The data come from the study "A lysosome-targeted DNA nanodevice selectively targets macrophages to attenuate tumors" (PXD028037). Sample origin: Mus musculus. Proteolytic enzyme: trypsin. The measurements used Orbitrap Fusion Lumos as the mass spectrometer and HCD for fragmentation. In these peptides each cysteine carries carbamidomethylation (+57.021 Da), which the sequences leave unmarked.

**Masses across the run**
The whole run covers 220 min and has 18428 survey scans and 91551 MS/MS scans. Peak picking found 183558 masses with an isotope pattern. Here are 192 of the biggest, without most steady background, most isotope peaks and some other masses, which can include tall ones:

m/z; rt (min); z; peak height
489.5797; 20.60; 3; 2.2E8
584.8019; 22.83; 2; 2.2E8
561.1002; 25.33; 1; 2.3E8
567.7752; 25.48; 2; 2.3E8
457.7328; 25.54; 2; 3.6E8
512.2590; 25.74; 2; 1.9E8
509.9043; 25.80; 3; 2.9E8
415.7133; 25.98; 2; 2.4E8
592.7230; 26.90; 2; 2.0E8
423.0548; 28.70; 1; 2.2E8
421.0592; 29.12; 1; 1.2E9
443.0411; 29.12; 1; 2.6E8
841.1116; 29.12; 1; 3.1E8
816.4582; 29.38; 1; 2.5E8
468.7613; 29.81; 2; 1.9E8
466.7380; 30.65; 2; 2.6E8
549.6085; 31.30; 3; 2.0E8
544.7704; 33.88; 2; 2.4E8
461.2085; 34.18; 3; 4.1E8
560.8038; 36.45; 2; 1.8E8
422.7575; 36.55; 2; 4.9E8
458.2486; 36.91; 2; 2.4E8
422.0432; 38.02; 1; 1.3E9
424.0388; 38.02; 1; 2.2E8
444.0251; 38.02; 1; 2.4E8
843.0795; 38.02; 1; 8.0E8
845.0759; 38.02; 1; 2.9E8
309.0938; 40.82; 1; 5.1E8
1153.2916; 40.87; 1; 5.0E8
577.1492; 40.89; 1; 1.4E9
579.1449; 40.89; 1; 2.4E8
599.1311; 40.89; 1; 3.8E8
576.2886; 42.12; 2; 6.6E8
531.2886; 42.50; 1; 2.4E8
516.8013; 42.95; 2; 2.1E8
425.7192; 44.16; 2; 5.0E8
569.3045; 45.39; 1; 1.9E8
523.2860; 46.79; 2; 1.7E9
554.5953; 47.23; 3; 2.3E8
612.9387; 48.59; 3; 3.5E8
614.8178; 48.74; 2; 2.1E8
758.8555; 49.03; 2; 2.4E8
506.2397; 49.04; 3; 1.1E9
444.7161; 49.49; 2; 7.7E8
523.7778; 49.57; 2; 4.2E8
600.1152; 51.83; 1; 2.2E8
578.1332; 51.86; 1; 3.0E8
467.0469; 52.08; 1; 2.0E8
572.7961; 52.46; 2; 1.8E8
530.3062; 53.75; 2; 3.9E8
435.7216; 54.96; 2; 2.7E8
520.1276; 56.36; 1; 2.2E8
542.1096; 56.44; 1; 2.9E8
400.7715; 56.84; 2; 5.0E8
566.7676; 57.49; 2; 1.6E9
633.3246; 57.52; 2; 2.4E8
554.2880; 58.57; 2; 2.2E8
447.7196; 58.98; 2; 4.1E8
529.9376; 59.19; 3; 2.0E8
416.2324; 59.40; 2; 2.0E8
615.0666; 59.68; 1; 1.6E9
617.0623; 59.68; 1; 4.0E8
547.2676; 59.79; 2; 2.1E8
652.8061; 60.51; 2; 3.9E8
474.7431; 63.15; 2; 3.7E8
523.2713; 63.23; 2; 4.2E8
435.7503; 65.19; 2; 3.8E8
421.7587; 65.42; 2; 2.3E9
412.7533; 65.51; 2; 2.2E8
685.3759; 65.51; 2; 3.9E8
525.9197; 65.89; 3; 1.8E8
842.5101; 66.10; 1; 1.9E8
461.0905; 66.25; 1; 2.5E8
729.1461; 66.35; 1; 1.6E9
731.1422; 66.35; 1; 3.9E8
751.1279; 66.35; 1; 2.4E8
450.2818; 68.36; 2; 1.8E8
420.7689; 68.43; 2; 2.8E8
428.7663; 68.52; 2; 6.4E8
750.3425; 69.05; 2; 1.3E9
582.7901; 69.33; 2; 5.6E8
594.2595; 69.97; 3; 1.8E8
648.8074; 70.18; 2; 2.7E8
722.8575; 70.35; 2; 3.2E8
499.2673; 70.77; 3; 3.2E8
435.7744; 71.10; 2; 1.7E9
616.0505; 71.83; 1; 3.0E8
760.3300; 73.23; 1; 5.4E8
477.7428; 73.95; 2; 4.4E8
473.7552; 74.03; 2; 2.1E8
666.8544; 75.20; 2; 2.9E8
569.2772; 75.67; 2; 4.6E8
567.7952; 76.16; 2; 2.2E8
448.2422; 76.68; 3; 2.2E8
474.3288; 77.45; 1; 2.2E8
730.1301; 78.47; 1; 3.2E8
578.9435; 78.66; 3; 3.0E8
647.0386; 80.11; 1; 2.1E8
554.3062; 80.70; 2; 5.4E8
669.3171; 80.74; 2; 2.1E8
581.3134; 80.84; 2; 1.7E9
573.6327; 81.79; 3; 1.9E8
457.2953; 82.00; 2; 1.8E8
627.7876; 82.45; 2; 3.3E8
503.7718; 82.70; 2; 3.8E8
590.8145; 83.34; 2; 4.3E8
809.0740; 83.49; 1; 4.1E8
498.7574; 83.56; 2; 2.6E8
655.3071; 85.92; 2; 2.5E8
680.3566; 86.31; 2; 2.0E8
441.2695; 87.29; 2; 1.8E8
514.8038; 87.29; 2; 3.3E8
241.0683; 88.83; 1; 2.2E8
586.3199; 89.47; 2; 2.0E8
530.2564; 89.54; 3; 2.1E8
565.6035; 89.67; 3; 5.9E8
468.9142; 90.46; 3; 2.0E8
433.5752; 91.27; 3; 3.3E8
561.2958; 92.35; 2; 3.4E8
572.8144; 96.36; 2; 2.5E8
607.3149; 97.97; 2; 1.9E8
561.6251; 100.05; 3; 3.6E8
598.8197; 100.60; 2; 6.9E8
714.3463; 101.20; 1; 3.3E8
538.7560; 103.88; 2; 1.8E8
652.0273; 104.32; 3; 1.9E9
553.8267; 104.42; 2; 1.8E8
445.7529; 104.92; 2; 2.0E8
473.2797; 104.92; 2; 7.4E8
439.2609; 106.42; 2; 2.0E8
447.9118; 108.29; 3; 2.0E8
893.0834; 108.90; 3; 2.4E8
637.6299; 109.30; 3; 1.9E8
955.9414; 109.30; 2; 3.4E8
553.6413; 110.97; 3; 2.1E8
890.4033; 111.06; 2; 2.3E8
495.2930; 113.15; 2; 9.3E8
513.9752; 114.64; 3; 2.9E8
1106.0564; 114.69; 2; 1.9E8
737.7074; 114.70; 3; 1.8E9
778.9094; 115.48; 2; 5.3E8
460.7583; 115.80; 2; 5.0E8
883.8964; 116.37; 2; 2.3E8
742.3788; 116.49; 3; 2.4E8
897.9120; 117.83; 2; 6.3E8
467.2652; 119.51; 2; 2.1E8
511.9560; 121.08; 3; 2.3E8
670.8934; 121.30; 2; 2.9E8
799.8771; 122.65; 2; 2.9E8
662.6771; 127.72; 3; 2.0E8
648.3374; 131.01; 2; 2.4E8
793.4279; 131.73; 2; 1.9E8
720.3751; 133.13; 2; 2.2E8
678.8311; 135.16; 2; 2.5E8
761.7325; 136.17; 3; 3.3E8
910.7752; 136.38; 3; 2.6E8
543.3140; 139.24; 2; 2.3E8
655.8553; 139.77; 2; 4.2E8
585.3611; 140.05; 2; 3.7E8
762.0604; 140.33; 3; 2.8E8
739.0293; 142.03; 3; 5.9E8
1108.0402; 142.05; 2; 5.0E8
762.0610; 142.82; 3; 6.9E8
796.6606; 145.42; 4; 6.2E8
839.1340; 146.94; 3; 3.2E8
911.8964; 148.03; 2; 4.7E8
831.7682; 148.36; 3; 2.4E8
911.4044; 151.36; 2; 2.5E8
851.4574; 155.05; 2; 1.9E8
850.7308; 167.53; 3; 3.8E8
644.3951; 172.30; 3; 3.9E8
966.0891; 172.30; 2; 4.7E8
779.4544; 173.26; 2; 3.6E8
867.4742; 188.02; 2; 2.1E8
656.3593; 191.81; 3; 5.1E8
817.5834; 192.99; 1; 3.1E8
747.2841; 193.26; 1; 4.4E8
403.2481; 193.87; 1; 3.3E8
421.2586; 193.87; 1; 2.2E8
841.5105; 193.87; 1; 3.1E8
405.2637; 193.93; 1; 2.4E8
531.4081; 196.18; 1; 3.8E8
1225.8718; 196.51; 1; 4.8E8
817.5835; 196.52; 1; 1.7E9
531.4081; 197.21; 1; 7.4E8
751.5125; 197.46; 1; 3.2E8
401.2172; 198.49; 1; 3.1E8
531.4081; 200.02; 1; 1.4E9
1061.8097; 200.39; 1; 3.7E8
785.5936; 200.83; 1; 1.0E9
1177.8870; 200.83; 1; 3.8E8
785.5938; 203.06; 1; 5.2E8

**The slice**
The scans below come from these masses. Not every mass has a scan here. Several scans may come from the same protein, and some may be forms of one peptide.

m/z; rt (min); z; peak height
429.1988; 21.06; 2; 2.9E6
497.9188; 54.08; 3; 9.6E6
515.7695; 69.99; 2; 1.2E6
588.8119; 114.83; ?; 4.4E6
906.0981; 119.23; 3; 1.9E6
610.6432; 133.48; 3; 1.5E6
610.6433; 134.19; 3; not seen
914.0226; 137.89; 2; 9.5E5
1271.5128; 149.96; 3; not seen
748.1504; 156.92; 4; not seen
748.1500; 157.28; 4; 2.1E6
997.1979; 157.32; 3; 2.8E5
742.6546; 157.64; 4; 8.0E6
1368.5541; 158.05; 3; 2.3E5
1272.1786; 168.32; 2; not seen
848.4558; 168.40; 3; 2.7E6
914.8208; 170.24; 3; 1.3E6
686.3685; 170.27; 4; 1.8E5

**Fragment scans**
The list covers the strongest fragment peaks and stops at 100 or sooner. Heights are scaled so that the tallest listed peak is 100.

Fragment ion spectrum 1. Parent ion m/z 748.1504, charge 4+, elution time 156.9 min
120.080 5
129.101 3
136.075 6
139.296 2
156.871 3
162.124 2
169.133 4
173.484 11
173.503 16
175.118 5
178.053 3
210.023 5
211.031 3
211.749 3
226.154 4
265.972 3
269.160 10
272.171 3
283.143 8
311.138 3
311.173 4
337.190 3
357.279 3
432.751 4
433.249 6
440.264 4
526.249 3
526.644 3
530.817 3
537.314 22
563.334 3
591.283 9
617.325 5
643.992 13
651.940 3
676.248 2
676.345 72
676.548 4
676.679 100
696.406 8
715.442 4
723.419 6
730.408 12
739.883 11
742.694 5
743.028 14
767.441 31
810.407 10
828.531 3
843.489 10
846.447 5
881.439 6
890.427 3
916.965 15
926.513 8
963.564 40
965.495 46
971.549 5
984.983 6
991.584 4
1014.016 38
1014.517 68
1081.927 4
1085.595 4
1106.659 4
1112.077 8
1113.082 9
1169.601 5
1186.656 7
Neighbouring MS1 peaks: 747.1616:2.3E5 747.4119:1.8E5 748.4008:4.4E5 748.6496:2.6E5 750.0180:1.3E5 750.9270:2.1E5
Assigned peaks: 120.080 = F immonium | 175.118 = y1 | 226.154 = b2 | 269.160 = y5 2+ | 272.171 = y2 | 311.173 = int PAAA | 337.190 = int PPAA | 432.751 = b10 2+ | 440.264 = y4 | 530.817 = b12 2+ | 537.314 = y5 | 591.283 = y11 2+ | 696.406 = b8 | 723.419 = y7 | 767.441 = b9 | 810.407 = y15 2+ | 881.439 = y17 2+ | 916.965 = y18 2+ | 963.564 = b11 | 965.495 = y19 2+ | 1014.016 = y20 2+ | 1014.517 = y20 2+ iso1 | 1112.077 = y22 2+
ID: KPAAGLSAAPVPPAAAPLLDFSSDSVPPAPR with a sodium ion in place of a proton (+21.982 Da) (unlocalised)
Reliability: 0.90

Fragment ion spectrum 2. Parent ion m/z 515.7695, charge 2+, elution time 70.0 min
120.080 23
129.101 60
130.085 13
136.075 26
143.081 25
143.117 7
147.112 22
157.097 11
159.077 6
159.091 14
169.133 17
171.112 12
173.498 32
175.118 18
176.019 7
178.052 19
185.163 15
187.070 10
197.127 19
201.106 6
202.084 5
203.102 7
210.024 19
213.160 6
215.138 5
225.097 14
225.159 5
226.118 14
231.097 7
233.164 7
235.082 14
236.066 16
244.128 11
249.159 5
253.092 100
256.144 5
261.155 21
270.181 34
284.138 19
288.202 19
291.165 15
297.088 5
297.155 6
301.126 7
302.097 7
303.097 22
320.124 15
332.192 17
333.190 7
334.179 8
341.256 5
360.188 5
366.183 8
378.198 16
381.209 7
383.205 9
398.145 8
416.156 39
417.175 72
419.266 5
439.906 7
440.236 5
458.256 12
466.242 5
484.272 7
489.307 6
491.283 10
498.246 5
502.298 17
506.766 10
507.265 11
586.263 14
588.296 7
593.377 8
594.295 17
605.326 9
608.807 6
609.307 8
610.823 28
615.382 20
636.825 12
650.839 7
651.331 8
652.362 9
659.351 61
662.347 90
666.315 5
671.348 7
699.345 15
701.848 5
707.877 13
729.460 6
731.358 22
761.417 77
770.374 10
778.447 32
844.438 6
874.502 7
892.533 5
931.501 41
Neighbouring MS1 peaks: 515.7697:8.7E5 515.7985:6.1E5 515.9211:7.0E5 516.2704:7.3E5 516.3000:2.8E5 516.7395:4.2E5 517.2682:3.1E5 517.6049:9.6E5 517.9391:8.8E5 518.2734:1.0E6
Assigned peaks: 129.101 = y1-H2O | 130.085 = y1-NH3 | 136.075 = Y immonium | 147.112 = y1 | 225.097 = a2 | 235.082 = b2-H2O | 244.128 = y2-NH3 | 253.092 = b2 | 261.155 = y2 | 332.192 = y3 | 334.179 = int YLG | 381.209 = y7-NH3 2+ | 398.145 = b3-H2O | 416.156 = b3 | 458.256 = y8 2+ | 502.298 = y5 | 506.766 = precursor-H2O 2+ | 507.265 = precursor-H2O 2+ iso1 | 586.263 = b5 | 615.382 = y6 | 671.348 = a6 | 699.345 = b6 | 761.417 = y7-NH3 | 778.447 = y7
ID: DHYLGLANK
Reliability: 0.99

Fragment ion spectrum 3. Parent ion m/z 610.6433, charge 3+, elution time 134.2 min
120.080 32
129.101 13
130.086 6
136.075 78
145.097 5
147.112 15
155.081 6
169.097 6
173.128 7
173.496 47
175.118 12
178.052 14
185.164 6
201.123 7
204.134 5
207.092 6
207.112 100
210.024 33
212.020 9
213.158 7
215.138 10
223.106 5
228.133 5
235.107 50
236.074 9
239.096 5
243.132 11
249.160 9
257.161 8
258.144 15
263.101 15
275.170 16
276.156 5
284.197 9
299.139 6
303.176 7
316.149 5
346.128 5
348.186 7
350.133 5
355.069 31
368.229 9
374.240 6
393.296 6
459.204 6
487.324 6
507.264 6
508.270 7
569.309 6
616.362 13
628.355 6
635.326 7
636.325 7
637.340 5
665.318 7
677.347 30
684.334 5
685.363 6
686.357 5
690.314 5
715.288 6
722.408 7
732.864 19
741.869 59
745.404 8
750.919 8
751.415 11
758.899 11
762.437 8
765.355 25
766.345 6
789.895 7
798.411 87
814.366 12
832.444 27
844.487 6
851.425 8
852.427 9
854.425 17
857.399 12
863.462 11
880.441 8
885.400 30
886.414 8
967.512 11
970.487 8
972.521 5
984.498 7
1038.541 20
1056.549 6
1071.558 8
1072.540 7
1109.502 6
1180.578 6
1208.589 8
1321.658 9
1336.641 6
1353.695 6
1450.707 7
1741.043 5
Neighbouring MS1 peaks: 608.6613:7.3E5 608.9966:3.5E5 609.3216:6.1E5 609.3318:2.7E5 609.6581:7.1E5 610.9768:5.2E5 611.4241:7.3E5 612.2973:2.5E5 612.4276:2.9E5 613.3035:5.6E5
Assigned peaks: 129.101 = y1-H2O | 130.086 = y1-NH3 | 136.075 = Y immonium | 147.112 = y1 | 173.128 = int IS-CO | 185.164 = int LV-CO | 201.123 = int IS | 207.112 = a2 | 213.158 = int LV | 215.138 = int LE-CO | 228.133 = int VQ | 235.107 = b2 | 243.132 = int LE | 257.161 = y2-H2O | 258.144 = y2-NH3 | 275.170 = y2 | 284.197 = int VAI | 316.149 = int SEV | 348.186 = b3 | 374.240 = y3 | 487.324 = y4 | 569.309 = y10 2+ | 616.362 = y5 | 677.347 = y12 2+ | 732.864 = y13-H2O 2+ | 741.869 = y13 2+ | 789.895 = y14-NH3 2+ | 798.411 = y14 2+ | 854.425 = y7 | 967.512 = y8 | 1038.541 = y9 | 1336.641 = y12-NH3 | 1353.695 = y12
ID: AYLESEVAISEELVQK, carrying a sodium ion in place of a proton (+21.982 Da) at an undetermined site
Reliability: 0.90

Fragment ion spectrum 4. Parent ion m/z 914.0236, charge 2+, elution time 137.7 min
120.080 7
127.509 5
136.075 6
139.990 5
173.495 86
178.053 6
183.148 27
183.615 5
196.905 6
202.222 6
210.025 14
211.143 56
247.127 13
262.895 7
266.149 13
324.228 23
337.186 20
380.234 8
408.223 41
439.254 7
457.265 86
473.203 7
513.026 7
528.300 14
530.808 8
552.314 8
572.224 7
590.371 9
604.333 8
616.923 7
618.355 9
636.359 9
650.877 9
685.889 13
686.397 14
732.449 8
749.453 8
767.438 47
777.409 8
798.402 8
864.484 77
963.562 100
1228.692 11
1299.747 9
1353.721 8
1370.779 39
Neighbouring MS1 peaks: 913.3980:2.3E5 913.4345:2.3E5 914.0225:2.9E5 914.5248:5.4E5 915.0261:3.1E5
Compared with scan 1, the neutral mass is about 1162.54 Da lighter. The peaks in common include that scan's b9, b11 and b12 2+.
Assigned peaks: 183.148 = int PL-CO | 211.143 = int PL | 247.127 = y2 | 266.149 = int PPA | 324.228 = int PLL | 337.186 = int PPAA | 408.223 = b5-NH3 | 439.254 = y4-H2O | 457.265 = y4 | 528.300 = y5 | 530.808 = b12 2+ | 685.889 = b16 2+ | 686.397 = b16 2+ iso1 | 767.438 = b9 | 864.484 = b10 | 963.562 = b11 | 1228.692 = b14 | 1299.747 = b15 | 1370.779 = b16
ID: KPAAGLSAAPVPPAAAPLLD
Reliability: 0.90

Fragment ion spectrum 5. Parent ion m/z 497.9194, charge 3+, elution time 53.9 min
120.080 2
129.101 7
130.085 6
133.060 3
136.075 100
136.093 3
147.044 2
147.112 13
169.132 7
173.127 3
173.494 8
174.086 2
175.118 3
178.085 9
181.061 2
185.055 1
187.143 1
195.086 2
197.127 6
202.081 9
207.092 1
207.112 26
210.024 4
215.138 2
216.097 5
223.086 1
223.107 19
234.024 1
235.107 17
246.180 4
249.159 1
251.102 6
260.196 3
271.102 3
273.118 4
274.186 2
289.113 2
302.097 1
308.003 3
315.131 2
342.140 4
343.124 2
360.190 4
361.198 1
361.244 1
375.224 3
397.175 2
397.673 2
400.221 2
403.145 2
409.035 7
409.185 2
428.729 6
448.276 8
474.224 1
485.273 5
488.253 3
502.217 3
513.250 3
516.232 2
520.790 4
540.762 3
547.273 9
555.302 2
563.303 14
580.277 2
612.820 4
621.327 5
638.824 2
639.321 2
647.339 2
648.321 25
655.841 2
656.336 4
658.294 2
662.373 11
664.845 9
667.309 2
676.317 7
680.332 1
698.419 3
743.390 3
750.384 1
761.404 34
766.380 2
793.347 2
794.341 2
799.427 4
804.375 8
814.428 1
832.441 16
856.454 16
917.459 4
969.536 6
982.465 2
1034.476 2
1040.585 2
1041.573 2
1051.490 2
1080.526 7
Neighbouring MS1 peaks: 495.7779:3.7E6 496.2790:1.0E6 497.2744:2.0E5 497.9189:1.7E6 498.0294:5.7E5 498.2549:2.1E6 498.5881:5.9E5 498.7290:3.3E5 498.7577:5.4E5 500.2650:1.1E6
Assigned peaks: 129.101 = y1-H2O | 130.085 = y1-NH3 | 136.075 = Y immonium | 147.112 = y1 | 174.086 = int SN-CO | 187.143 = int TI-CO | 195.086 = int GH | 197.127 = int TI-H2O | 202.081 = int SN | 215.138 = int TI | 223.107 = a2 | 251.102 = b2 | 260.196 = y2 | 271.102 = int SNS-H2O | 273.118 = int NSA | 289.113 = int SNS | 361.244 = y3 | 400.221 = y7 2+ | 409.185 = int GHVN[Deamidated] | 428.729 = y8 2+ | 448.276 = y4 | 485.273 = y9 2+ | 520.790 = y10 2+ | 555.302 = y11-H2O 2+ | 563.303 = y5 | 612.820 = y12-NH3 2+ | 621.327 = y12 2+ | 655.841 = y13-H2O 2+ | 656.336 = y13-NH3 2+ | 662.373 = y6 | 664.845 = y13 2+ | 799.427 = y7 | 856.454 = y8 | 969.536 = y9 | 1040.585 = y10
ID: YSNSALGHVN[Deamidated]STIK
Reliability: 0.99

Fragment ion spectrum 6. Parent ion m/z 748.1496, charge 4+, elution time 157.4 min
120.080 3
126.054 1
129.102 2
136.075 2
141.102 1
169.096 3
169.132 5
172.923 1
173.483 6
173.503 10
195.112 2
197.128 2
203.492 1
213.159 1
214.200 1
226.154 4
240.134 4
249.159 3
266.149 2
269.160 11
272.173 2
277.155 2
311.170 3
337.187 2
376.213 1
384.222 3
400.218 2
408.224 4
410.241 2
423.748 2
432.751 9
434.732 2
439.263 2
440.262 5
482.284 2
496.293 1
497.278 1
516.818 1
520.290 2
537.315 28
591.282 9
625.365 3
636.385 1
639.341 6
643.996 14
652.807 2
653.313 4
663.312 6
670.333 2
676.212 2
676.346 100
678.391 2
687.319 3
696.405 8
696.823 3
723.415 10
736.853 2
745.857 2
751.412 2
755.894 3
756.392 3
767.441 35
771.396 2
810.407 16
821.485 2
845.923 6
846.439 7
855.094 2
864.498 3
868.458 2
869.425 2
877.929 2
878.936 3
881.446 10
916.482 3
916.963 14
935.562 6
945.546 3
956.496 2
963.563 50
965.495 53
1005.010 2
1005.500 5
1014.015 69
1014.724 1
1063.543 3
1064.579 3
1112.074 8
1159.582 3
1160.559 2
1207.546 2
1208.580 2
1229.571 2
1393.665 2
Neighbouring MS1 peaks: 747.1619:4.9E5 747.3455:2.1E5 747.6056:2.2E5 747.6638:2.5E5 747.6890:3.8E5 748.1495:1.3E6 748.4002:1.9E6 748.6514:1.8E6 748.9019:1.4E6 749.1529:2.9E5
The same precursor as scan 1. Recurring here: scan 1's y7, y11 2+, y15 2+, y17 2+, y18 2+, y19 2+, y20 2+ and y22 2+.
Assigned peaks: 120.080 = F immonium | 141.102 = int PA-CO | 169.096 = int PA | 169.132 = int PV-CO | 195.112 = int PP | 197.128 = int PV | 226.154 = b2 | 240.134 = int PAA | 266.149 = int PPA | 269.160 = y5 2+ | 272.173 = y2 | 311.170 = int PAAA | 337.187 = int PPAA | 384.222 = b9 2+ | 408.224 = b5-NH3 | 410.241 = int PAAGL | 423.748 = b10-H2O 2+ | 432.751 = b10 2+ | 440.262 = y4 | 482.284 = b11 2+ | 520.290 = y5-NH3 | 537.315 = y5 | 591.282 = y11 2+ | 625.365 = b7 | 636.385 = y6 | 678.391 = b8-H2O | 696.405 = b8 | 696.823 = y13-NH3 2+ | 723.415 = y7 | 767.441 = b9 | 810.407 = y15 2+ | 845.923 = y16 2+ | 864.498 = b10 | 881.446 = y17 2+ | 916.963 = y18 2+ | 935.562 = a11 | 945.546 = b11-H2O | 963.563 = b11 | 965.495 = y19 2+ | 1005.010 = y20-H2O 2+ | 1005.500 = y20-NH3 2+ | 1014.015 = y20 2+ | 1063.543 = y21 2+ | 1112.074 = y22 2+
ID: KPAAGLSAAPVPPAAAPLLDFSSDSVPPAPR + a sodium ion in place of a proton (+21.982 Da) (site open)
Reliability: 0.90

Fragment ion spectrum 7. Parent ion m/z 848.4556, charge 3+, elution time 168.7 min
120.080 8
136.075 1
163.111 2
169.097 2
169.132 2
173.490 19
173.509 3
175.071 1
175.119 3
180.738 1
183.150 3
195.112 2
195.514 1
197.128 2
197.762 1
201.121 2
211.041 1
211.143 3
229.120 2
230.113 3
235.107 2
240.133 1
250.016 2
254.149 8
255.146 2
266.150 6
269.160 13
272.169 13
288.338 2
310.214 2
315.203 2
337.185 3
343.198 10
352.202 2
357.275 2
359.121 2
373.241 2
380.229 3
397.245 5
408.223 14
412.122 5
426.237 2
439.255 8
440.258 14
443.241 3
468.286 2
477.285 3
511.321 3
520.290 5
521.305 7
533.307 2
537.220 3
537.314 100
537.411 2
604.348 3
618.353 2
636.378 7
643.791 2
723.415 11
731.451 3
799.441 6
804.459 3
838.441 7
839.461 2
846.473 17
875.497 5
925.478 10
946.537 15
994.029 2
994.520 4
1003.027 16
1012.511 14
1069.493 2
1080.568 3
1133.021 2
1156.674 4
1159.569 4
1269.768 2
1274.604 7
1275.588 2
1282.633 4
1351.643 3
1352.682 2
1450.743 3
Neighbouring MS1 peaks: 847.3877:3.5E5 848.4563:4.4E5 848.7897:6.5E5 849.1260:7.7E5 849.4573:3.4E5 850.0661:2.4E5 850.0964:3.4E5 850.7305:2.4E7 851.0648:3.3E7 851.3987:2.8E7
Relative to scan 6, the neutral mass is about 446.22 Da lighter. The peaks in common include that scan's y2, y5, y5 2+ and y7.
Assigned peaks: 120.080 = F immonium | 169.097 = int AP | 169.132 = int PV-CO | 175.071 = int SS | 175.119 = y1 | 183.150 = int PL-CO | 195.112 = int PP | 197.128 = int PV | 201.121 = b2 | 211.143 = int PL | 229.120 = int LD | 230.113 = int SAA | 235.107 = int FS | 240.133 = int AAP | 254.149 = b3-H2O | 255.146 = y2-NH3 | 266.150 = int PPA | 269.160 = y5 2+ | 272.169 = y2 | 315.203 = a4 | 337.185 = int PPAA | 343.198 = b4 | 408.223 = int PPAAA | 439.255 = int PLLD | 440.258 = b5 | 520.290 = y5-NH3 | 521.305 = b6-H2O | 533.307 = int PVPPAA | 537.314 = y5 | 618.353 = b7-H2O | 636.378 = b7 | 723.415 = y7 | 804.459 = b9 | 838.441 = y8 | 875.497 = b10 | 925.478 = y9 | 946.537 = b11 | 994.029 = y20-H2O 2+ | 994.520 = y20-NH3 2+ | 1003.027 = y20 2+ | 1012.511 = y10 | 1156.674 = b13 | 1159.569 = y11 | 1269.768 = b14 | 1274.604 = y12
ID: LSAAPVPPAAAPLLDFSSDSVPPAPR
Reliability: 0.99

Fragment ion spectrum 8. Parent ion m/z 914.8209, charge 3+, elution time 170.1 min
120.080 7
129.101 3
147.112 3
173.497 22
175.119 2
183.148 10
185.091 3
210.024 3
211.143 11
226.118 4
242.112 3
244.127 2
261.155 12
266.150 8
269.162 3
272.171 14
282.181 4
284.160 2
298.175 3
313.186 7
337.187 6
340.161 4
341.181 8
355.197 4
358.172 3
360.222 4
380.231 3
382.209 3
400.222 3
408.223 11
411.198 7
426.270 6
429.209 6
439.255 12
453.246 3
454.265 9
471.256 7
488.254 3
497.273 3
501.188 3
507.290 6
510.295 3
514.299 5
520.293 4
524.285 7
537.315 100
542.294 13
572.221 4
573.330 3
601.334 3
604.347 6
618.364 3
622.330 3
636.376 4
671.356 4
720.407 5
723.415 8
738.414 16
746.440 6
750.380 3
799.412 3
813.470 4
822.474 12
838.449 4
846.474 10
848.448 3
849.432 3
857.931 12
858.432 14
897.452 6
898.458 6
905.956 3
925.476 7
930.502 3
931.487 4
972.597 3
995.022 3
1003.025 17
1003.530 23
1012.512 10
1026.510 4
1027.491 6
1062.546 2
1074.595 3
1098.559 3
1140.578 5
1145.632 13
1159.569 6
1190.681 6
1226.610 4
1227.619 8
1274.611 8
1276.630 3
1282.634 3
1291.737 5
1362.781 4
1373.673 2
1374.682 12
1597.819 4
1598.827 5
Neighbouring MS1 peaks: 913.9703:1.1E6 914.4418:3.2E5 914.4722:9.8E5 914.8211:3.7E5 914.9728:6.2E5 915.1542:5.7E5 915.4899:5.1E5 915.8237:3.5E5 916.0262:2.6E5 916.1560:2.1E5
Compared with scan 7, the neutral mass is about 199.10 Da heavier. The peaks in common include that scan's y5 2+, y7, y8, y9, y10, y11, y12 and y20 2+. Shifted by that mass: scan 7's b2 to 400.222 (b5 here), b4 to 542.294 (b7 here), b10 to 1074.595 (b13 here), b11 to 1145.632 (b14 here).
Assigned peaks: 120.080 = F immonium | 175.119 = y1 | 183.148 = int PL-CO | 211.143 = int PL | 266.150 = int PPA | 269.162 = y5 2+ | 272.171 = y2 | 282.181 = int APL | 284.160 = int SVP | 313.186 = b4 | 337.187 = int PPAA | 382.209 = b5-H2O | 400.222 = b5 | 408.223 = int PPAAA | 439.255 = int PLLD | 453.246 = b6-H2O | 471.256 = b6 | 514.299 = a7 | 520.293 = y5-NH3 | 524.285 = b7-H2O | 537.315 = y5 | 542.294 = b7 | 636.376 = y6 | 720.407 = b9-H2O | 723.415 = y7 | 738.414 = b9 | 799.412 = y15 2+ | 838.449 = y8 | 897.452 = y18-NH3 2+ | 925.476 = y9 | 1003.025 = y20 2+ | 1003.530 = y20 2+ iso1 | 1012.512 = y10 | 1074.595 = b13 | 1145.632 = b14 | 1159.569 = y11 | 1274.611 = y12 | 1597.819 = y15 | 1598.827 = y15 iso1
ID: AAGLSAAPVPPAAAPLLDFSSDSVPPAPR
Reliability: 0.99

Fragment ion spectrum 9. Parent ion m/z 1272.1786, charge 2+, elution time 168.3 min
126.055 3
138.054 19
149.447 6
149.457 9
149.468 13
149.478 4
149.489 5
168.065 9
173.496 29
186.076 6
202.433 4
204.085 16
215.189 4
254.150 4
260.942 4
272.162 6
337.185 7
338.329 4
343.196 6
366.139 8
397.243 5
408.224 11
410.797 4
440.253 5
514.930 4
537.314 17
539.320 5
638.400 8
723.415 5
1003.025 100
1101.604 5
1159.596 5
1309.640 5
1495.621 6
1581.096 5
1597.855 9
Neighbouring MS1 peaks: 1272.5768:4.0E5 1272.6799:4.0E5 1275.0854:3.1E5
Same neutral mass as scan 7, at another charge and at about the same time. Recurring here: scan 7's b4, b5, y5, y7 and y20 2+.
Assigned peaks: 254.150 = b3-H2O | 272.162 = b3 | 337.185 = int PPAA | 343.196 = b4 | 408.224 = int PPAAA | 440.253 = b5 | 537.314 = y5 | 539.320 = b6 | 723.415 = y7 | 1003.025 = y20 2+ | 1159.596 = y11
ID: LSAAPVPPAAAPLLDFSSDSVPPAPR
Reliability: 0.90

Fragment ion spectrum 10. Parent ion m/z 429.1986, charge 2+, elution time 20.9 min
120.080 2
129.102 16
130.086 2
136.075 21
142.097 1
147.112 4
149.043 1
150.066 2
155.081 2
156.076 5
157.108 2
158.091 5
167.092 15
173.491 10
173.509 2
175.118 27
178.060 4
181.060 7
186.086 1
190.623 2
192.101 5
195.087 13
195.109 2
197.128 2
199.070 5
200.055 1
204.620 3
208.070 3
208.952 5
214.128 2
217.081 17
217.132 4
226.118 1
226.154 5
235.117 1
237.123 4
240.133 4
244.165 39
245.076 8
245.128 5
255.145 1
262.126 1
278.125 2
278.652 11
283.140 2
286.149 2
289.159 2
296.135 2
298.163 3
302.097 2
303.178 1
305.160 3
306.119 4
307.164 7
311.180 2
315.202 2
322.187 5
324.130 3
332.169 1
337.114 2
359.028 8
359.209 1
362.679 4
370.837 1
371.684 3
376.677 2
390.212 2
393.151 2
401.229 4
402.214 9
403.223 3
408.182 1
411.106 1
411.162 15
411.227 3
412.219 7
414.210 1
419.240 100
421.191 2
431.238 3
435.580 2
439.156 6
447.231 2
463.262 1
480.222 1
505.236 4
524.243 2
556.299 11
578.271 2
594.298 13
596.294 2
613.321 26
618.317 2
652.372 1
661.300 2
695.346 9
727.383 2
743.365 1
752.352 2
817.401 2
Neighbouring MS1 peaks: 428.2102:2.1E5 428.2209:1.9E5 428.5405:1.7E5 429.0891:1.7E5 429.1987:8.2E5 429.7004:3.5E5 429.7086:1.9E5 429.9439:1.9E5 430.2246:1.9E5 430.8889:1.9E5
Assigned peaks: 120.080 = F immonium | 157.108 = y1-H2O | 158.091 = y1-NH3 | 167.092 = int GH-CO | 175.118 = y1 | 195.087 = int GH | 217.081 = a2 | 217.132 = int PF-CO | 235.117 = int HP | 245.076 = b2 | 245.128 = int PF | 278.652 = y4 2+ | 302.097 = b3 | 305.160 = y2-NH3 | 306.119 = int EGH-H2O | 307.164 = y5 2+ | 322.187 = y2 | 324.130 = int EGH | 362.679 = y6-H2O 2+ | 371.684 = y6 2+ | 401.229 = y3-H2O | 402.214 = y3-NH3 | 411.162 = a4 | 419.240 = y3 | 439.156 = b4 | 556.299 = y4 | 596.294 = y5-NH3 | 613.321 = y5
ID: DEGHPFR
Reliability: 0.99

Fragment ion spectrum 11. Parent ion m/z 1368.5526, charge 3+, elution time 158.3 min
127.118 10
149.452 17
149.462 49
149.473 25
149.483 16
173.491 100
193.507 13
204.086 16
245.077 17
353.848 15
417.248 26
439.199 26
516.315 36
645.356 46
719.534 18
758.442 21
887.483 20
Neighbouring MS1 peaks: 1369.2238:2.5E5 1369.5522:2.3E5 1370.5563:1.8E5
Assigned peaks: 417.248 = y3 | 439.199 = b3 | 516.315 = y4 | 645.356 = y5 | 758.442 = y6 | 887.483 = y7
ID: YQFVTEPEDEEDEEDEEEEEDDEDLEELEVLER
Reliability: 0.60
Next best: something unlisted (0.40)

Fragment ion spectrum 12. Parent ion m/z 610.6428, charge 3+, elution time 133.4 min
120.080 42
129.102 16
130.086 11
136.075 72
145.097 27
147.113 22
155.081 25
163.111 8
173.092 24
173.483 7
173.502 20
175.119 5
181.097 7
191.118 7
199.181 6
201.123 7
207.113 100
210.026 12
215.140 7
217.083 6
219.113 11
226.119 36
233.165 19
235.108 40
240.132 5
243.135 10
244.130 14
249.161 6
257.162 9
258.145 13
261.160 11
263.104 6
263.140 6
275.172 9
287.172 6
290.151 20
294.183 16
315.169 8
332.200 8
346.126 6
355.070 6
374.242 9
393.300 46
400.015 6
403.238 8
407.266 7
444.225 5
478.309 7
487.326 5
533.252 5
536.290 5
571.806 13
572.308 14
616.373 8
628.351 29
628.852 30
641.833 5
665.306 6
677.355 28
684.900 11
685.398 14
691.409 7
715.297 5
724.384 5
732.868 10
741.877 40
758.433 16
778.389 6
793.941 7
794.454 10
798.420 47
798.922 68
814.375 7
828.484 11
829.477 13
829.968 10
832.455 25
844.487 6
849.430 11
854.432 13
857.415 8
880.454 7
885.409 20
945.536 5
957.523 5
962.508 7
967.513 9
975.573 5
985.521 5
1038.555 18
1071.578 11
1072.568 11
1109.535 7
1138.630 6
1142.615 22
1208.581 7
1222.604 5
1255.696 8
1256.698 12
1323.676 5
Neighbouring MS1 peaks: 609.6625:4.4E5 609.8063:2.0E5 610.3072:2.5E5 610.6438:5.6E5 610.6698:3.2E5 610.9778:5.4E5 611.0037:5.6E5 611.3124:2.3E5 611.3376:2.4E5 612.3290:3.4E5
The same precursor as scan 3. A modification may sit on another residue here, which would move the fragments between the two sites. Recurring here: scan 3's y1, y2, y3, y4, y5, y12 2+, y13 2+ and y14 2+.
Assigned peaks: 129.102 = y1-H2O | 130.086 = y1-NH3 | 136.075 = Y immonium | 147.113 = y1 | 207.113 = a2 | 235.108 = b2 | 257.162 = y2-H2O | 258.145 = y2-NH3 | 275.172 = y2 | 346.126 = int SEE | 374.242 = y3 | 487.326 = y4 | 616.373 = y5 | 677.355 = y12 2+ | 715.297 = b6 | 732.868 = y13-H2O 2+ | 741.877 = y13 2+ | 798.420 = y14 2+ | 798.922 = y14 2+ iso1 | 814.375 = b7 | 832.455 = y7 | 857.415 = a8 | 885.409 = b8 | 945.536 = y8
ID: AYLESEVAISEELVQK and a sodium ion in place of a proton (+21.982 Da), position not fixed by the fragments
Reliability: 0.90

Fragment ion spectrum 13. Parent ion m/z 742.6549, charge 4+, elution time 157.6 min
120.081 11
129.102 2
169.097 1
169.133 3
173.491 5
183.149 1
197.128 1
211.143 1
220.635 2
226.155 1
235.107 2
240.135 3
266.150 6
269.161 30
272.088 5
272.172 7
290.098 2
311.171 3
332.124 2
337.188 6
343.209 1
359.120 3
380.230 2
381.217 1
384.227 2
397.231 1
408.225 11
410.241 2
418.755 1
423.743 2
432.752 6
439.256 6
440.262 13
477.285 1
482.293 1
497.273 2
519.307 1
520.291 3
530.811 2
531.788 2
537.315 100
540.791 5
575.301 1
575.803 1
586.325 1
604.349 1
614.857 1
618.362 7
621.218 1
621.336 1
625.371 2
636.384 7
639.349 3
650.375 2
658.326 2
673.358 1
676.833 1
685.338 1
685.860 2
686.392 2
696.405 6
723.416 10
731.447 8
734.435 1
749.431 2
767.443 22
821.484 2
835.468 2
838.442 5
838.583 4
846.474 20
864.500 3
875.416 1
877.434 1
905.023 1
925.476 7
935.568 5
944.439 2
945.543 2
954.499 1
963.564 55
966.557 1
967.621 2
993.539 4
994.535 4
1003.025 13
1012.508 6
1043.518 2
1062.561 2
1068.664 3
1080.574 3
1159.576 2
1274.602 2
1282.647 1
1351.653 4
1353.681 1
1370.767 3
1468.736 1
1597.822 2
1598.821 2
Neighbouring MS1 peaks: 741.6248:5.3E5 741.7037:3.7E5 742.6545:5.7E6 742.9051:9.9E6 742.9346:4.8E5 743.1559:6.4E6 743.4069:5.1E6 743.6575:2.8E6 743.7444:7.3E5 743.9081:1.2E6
Compared with scan 6, the neutral mass is about 21.98 Da lighter. Recurring here: that scan's b10 2+, b11, y2, y4, y5, y5 2+, y6 and y7. Moved by the same mass, divided by the ion's charge: scan 6's y19 2+ to 954.499, y20 2+ to 1003.025.
Assigned peaks: 120.081 = F immonium | 169.097 = int PA | 169.133 = int PV-CO | 183.149 = int PL-CO | 197.128 = int PV | 211.143 = int PL | 220.635 = y4 2+ | 226.155 = b2 | 235.107 = int FS | 240.135 = int PAA | 266.150 = int PPA | 269.161 = y5 2+ | 272.088 = int SSD-H2O | 272.172 = y2 | 290.098 = int SSD | 311.171 = int PAAA | 337.188 = int PPAA | 343.209 = y3 | 381.217 = int SVPP | 384.227 = b9 2+ | 408.225 = b5-NH3 | 410.241 = int PAAGL | 423.743 = b10-H2O 2+ | 432.752 = b10 2+ | 439.256 = int PLLD | 440.262 = y4 | 497.273 = int PAAGLS | 520.291 = y5-NH3 | 530.811 = b12 2+ | 537.315 = y5 | 586.325 = int PLLDF | 614.857 = b14 2+ | 625.371 = b7 | 636.384 = y6 | 650.375 = b15 2+ | 673.358 = int PLLDFS | 685.338 = y13-H2O 2+ | 696.405 = b8 | 723.416 = y7 | 749.431 = b9-H2O | 767.443 = b9 | 838.442 = y8 | 864.500 = b10 | 905.023 = b20 2+ | 925.476 = y9 | 935.568 = a11 | 954.499 = y19 2+ | 963.564 = b11 | 1003.025 = y20 2+ | 1012.508 = y10 | 1159.576 = y11 | 1274.602 = y12 | 1597.822 = y15 | 1598.821 = y15 iso1
ID: KPAAGLSAAPVPPAAAPLLDFSSDSVPPAPR
Reliability: 0.99

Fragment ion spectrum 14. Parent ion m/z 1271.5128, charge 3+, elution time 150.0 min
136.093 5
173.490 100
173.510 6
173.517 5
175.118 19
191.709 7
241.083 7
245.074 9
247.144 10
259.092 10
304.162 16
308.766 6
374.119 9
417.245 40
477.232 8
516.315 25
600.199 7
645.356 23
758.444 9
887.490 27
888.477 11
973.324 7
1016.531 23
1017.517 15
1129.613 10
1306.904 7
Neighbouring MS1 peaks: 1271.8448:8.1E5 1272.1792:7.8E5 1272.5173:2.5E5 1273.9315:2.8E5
Assigned peaks: 175.118 = y1 | 241.083 = int EE-H2O | 247.144 = b2 | 259.092 = int EE | 304.162 = y2 | 374.119 = int EDE | 417.245 = y3 | 477.232 = b4 | 516.315 = y4 | 645.356 = y5 | 758.444 = y6 | 887.490 = y7 | 1016.531 = y8 | 1129.613 = y9
ID: FVTEPEDEEDEEDEEEEEDDEDLEELEVLER
Reliability: 0.90

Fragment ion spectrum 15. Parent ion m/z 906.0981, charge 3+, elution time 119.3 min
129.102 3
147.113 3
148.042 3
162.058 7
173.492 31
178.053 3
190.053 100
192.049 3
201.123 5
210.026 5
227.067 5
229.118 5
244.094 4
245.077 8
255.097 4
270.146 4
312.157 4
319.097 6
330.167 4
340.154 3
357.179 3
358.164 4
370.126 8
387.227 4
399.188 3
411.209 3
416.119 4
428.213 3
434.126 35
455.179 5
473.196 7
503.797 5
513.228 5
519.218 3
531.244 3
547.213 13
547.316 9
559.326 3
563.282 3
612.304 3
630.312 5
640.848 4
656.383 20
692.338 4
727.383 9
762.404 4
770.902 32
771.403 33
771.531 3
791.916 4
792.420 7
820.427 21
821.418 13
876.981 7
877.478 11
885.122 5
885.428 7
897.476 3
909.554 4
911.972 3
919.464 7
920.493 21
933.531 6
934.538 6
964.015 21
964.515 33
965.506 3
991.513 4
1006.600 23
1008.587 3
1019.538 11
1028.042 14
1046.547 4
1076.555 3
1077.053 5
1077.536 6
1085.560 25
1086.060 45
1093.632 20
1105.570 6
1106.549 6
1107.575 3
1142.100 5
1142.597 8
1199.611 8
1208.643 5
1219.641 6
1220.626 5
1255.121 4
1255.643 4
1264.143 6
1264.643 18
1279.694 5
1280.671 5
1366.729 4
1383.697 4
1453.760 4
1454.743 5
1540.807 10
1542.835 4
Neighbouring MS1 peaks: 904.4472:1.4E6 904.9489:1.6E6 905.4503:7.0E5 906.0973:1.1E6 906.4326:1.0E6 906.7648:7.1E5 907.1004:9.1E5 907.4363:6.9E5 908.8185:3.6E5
Assigned peaks: 129.102 = y1-H2O | 147.113 = y1 | 162.058 = a1 | 190.053 = b1 | 227.067 = int ED-H2O | 244.094 = int DQ | 245.077 = int ED | 319.097 = b2 | 340.154 = int EDI-H2O | 357.179 = int IDQ | 358.164 = int EDI | 370.126 = b3-CH4SO | 387.227 = int SSLV | 416.119 = b3-H2O | 434.126 = b3 | 473.196 = int EDID | 503.797 = y9 2+ | 519.218 = a4 | 547.213 = b4 | 547.316 = y10 2+ | 559.326 = y5 | 656.383 = y6 | 727.383 = y14 2+ | 770.902 = y15 2+ | 771.403 = y15 2+ iso1 | 820.427 = y16 2+ | 876.981 = y17 2+ | 877.478 = y17 2+ iso1 | 909.554 = y8 | 911.972 = y18-NH3 2+ | 920.493 = y18 2+ | 964.015 = y19 2+ | 964.515 = y19 2+ iso1 | 1006.600 = y9 | 1019.538 = y20-NH3 2+ | 1028.042 = y20 2+ | 1076.555 = y21-H2O 2+ | 1077.053 = y21-NH3 2+ | 1085.560 = y21 2+ | 1086.060 = y21 2+ iso1 | 1093.632 = y10 | 1142.100 = y22 2+ | 1142.597 = y22 2+ iso1 | 1199.611 = y23 2+ | 1208.643 = y11 | 1255.121 = y24-H2O 2+ | 1255.643 = y24-NH3 2+ | 1264.143 = y24 2+ | 1279.694 = y12 | 1366.729 = y13 | 1453.760 = y14 | 1540.807 = y15
ID: [Acetyl]-M[Oxidation]EDIDQSSLVSSSADSPPRPPPAFK
Reliability: 0.99

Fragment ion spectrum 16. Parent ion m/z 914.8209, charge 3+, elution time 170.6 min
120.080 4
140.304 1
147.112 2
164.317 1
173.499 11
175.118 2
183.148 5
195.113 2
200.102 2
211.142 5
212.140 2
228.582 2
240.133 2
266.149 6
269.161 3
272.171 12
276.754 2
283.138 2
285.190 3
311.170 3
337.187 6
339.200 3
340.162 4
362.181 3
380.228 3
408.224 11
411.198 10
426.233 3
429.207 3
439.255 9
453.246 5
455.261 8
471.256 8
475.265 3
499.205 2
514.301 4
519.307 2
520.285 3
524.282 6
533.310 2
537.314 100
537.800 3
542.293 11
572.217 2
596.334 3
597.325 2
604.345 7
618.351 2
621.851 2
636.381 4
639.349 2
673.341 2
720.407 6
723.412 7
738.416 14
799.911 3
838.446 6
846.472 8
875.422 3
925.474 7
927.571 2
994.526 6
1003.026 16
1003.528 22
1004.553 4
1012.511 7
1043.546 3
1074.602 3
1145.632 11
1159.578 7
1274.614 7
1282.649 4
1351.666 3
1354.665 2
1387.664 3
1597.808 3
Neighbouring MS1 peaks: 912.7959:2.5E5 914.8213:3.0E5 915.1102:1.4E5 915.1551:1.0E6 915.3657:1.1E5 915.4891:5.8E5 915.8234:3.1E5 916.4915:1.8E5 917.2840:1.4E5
Same precursor as scan 8. The peaks in common include that scan's y7, y8, y9, y10, y11, y12, y15 and y20 2+.
Assigned peaks: 120.080 = F immonium | 175.118 = y1 | 183.148 = int PL-CO | 195.113 = int PP | 200.102 = b3 | 211.142 = int PL | 240.133 = int AAP | 266.149 = int PPA | 269.161 = y5 2+ | 272.171 = y2 | 311.170 = int PAAA | 337.187 = int PPAA | 339.200 = int AAPV | 408.224 = int PPAAA | 439.255 = int PLLD | 453.246 = b6-H2O | 471.256 = b6 | 514.301 = a7 | 520.285 = y5-NH3 | 524.282 = b7-H2O | 533.310 = int PVPPAA | 537.314 = y5 | 542.293 = b7 | 636.381 = y6 | 639.349 = b8 | 720.407 = b9-H2O | 723.412 = y7 | 738.416 = b9 | 838.446 = y8 | 925.474 = y9 | 994.526 = y20-NH3 2+ | 1003.026 = y20 2+ | 1003.528 = y20 2+ iso1 | 1012.511 = y10 | 1043.546 = y21-H2O 2+ | 1074.602 = b13 | 1145.632 = b14 | 1159.578 = y11 | 1274.614 = y12 | 1387.664 = y13 | 1597.808 = y15
ID: AAGLSAAPVPPAAAPLLDFSSDSVPPAPR
Reliability: 0.99

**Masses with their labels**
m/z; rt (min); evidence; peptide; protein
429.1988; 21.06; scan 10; DEGHPFR; Rtn4
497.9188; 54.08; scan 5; YSNSALGHVN[Deamidated]STIK; Rtn4
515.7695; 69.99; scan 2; DHYLGLANK; Rtn4
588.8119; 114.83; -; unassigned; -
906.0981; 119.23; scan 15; [Acetyl]-M[Oxidation]EDIDQSSLVSSSADSPPRPPPAFK; Rtn4
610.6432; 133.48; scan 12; AYLESEVAISEELVQK plus a sodium ion in place of a proton (+21.982 Da), site not determined; Rtn4
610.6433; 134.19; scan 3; AYLESEVAISEELVQK with a sodium ion in place of a proton (+21.982 Da) (unlocalised); Rtn4
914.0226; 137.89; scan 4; KPAAGLSAAPVPPAAAPLLD; Rtn4
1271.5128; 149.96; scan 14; FVTEPEDEEDEEDEEEEEDDEDLEELEVLER; Rtn4
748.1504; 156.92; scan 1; KPAAGLSAAPVPPAAAPLLDFSSDSVPPAPR with a sodium ion in place of a proton (+21.982 Da); the site is not settled; Rtn4
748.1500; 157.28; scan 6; KPAAGLSAAPVPPAAAPLLDFSSDSVPPAPR with a sodium ion in place of a proton (+21.982 Da) (unlocalised); Rtn4
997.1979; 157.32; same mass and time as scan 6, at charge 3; KPAAGLSAAPVPPAAAPLLDFSSDSVPPAPR and a sodium ion in place of a proton (+21.982 Da), position not fixed by the fragments; Rtn4
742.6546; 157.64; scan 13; KPAAGLSAAPVPPAAAPLLDFSSDSVPPAPR; Rtn4
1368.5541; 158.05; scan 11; YQFVTEPEDEEDEEDEEEEEDDEDLEELEVLER (uncertain); Rtn4, if the peptide is right
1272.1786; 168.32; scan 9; LSAAPVPPAAAPLLDFSSDSVPPAPR; Rtn4
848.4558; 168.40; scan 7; LSAAPVPPAAAPLLDFSSDSVPPAPR; Rtn4
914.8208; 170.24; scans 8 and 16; AAGLSAAPVPPAAAPLLDFSSDSVPPAPR; Rtn4
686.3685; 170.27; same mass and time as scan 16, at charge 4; AAGLSAAPVPPAAAPLLDFSSDSVPPAPR; Rtn4

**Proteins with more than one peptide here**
- Scans 1, 2, 3, 4, 5, 6, 7, 8, 9, 10, 12, 13, 14, 15 and 16: 10 peptides of Reticulon-4 (Rtn4, Q99P72). These scans cover residues 1-25, 28-89, 1038-1074 and 1133-1141 of its 1162 residues. Scan 11 may belong here too.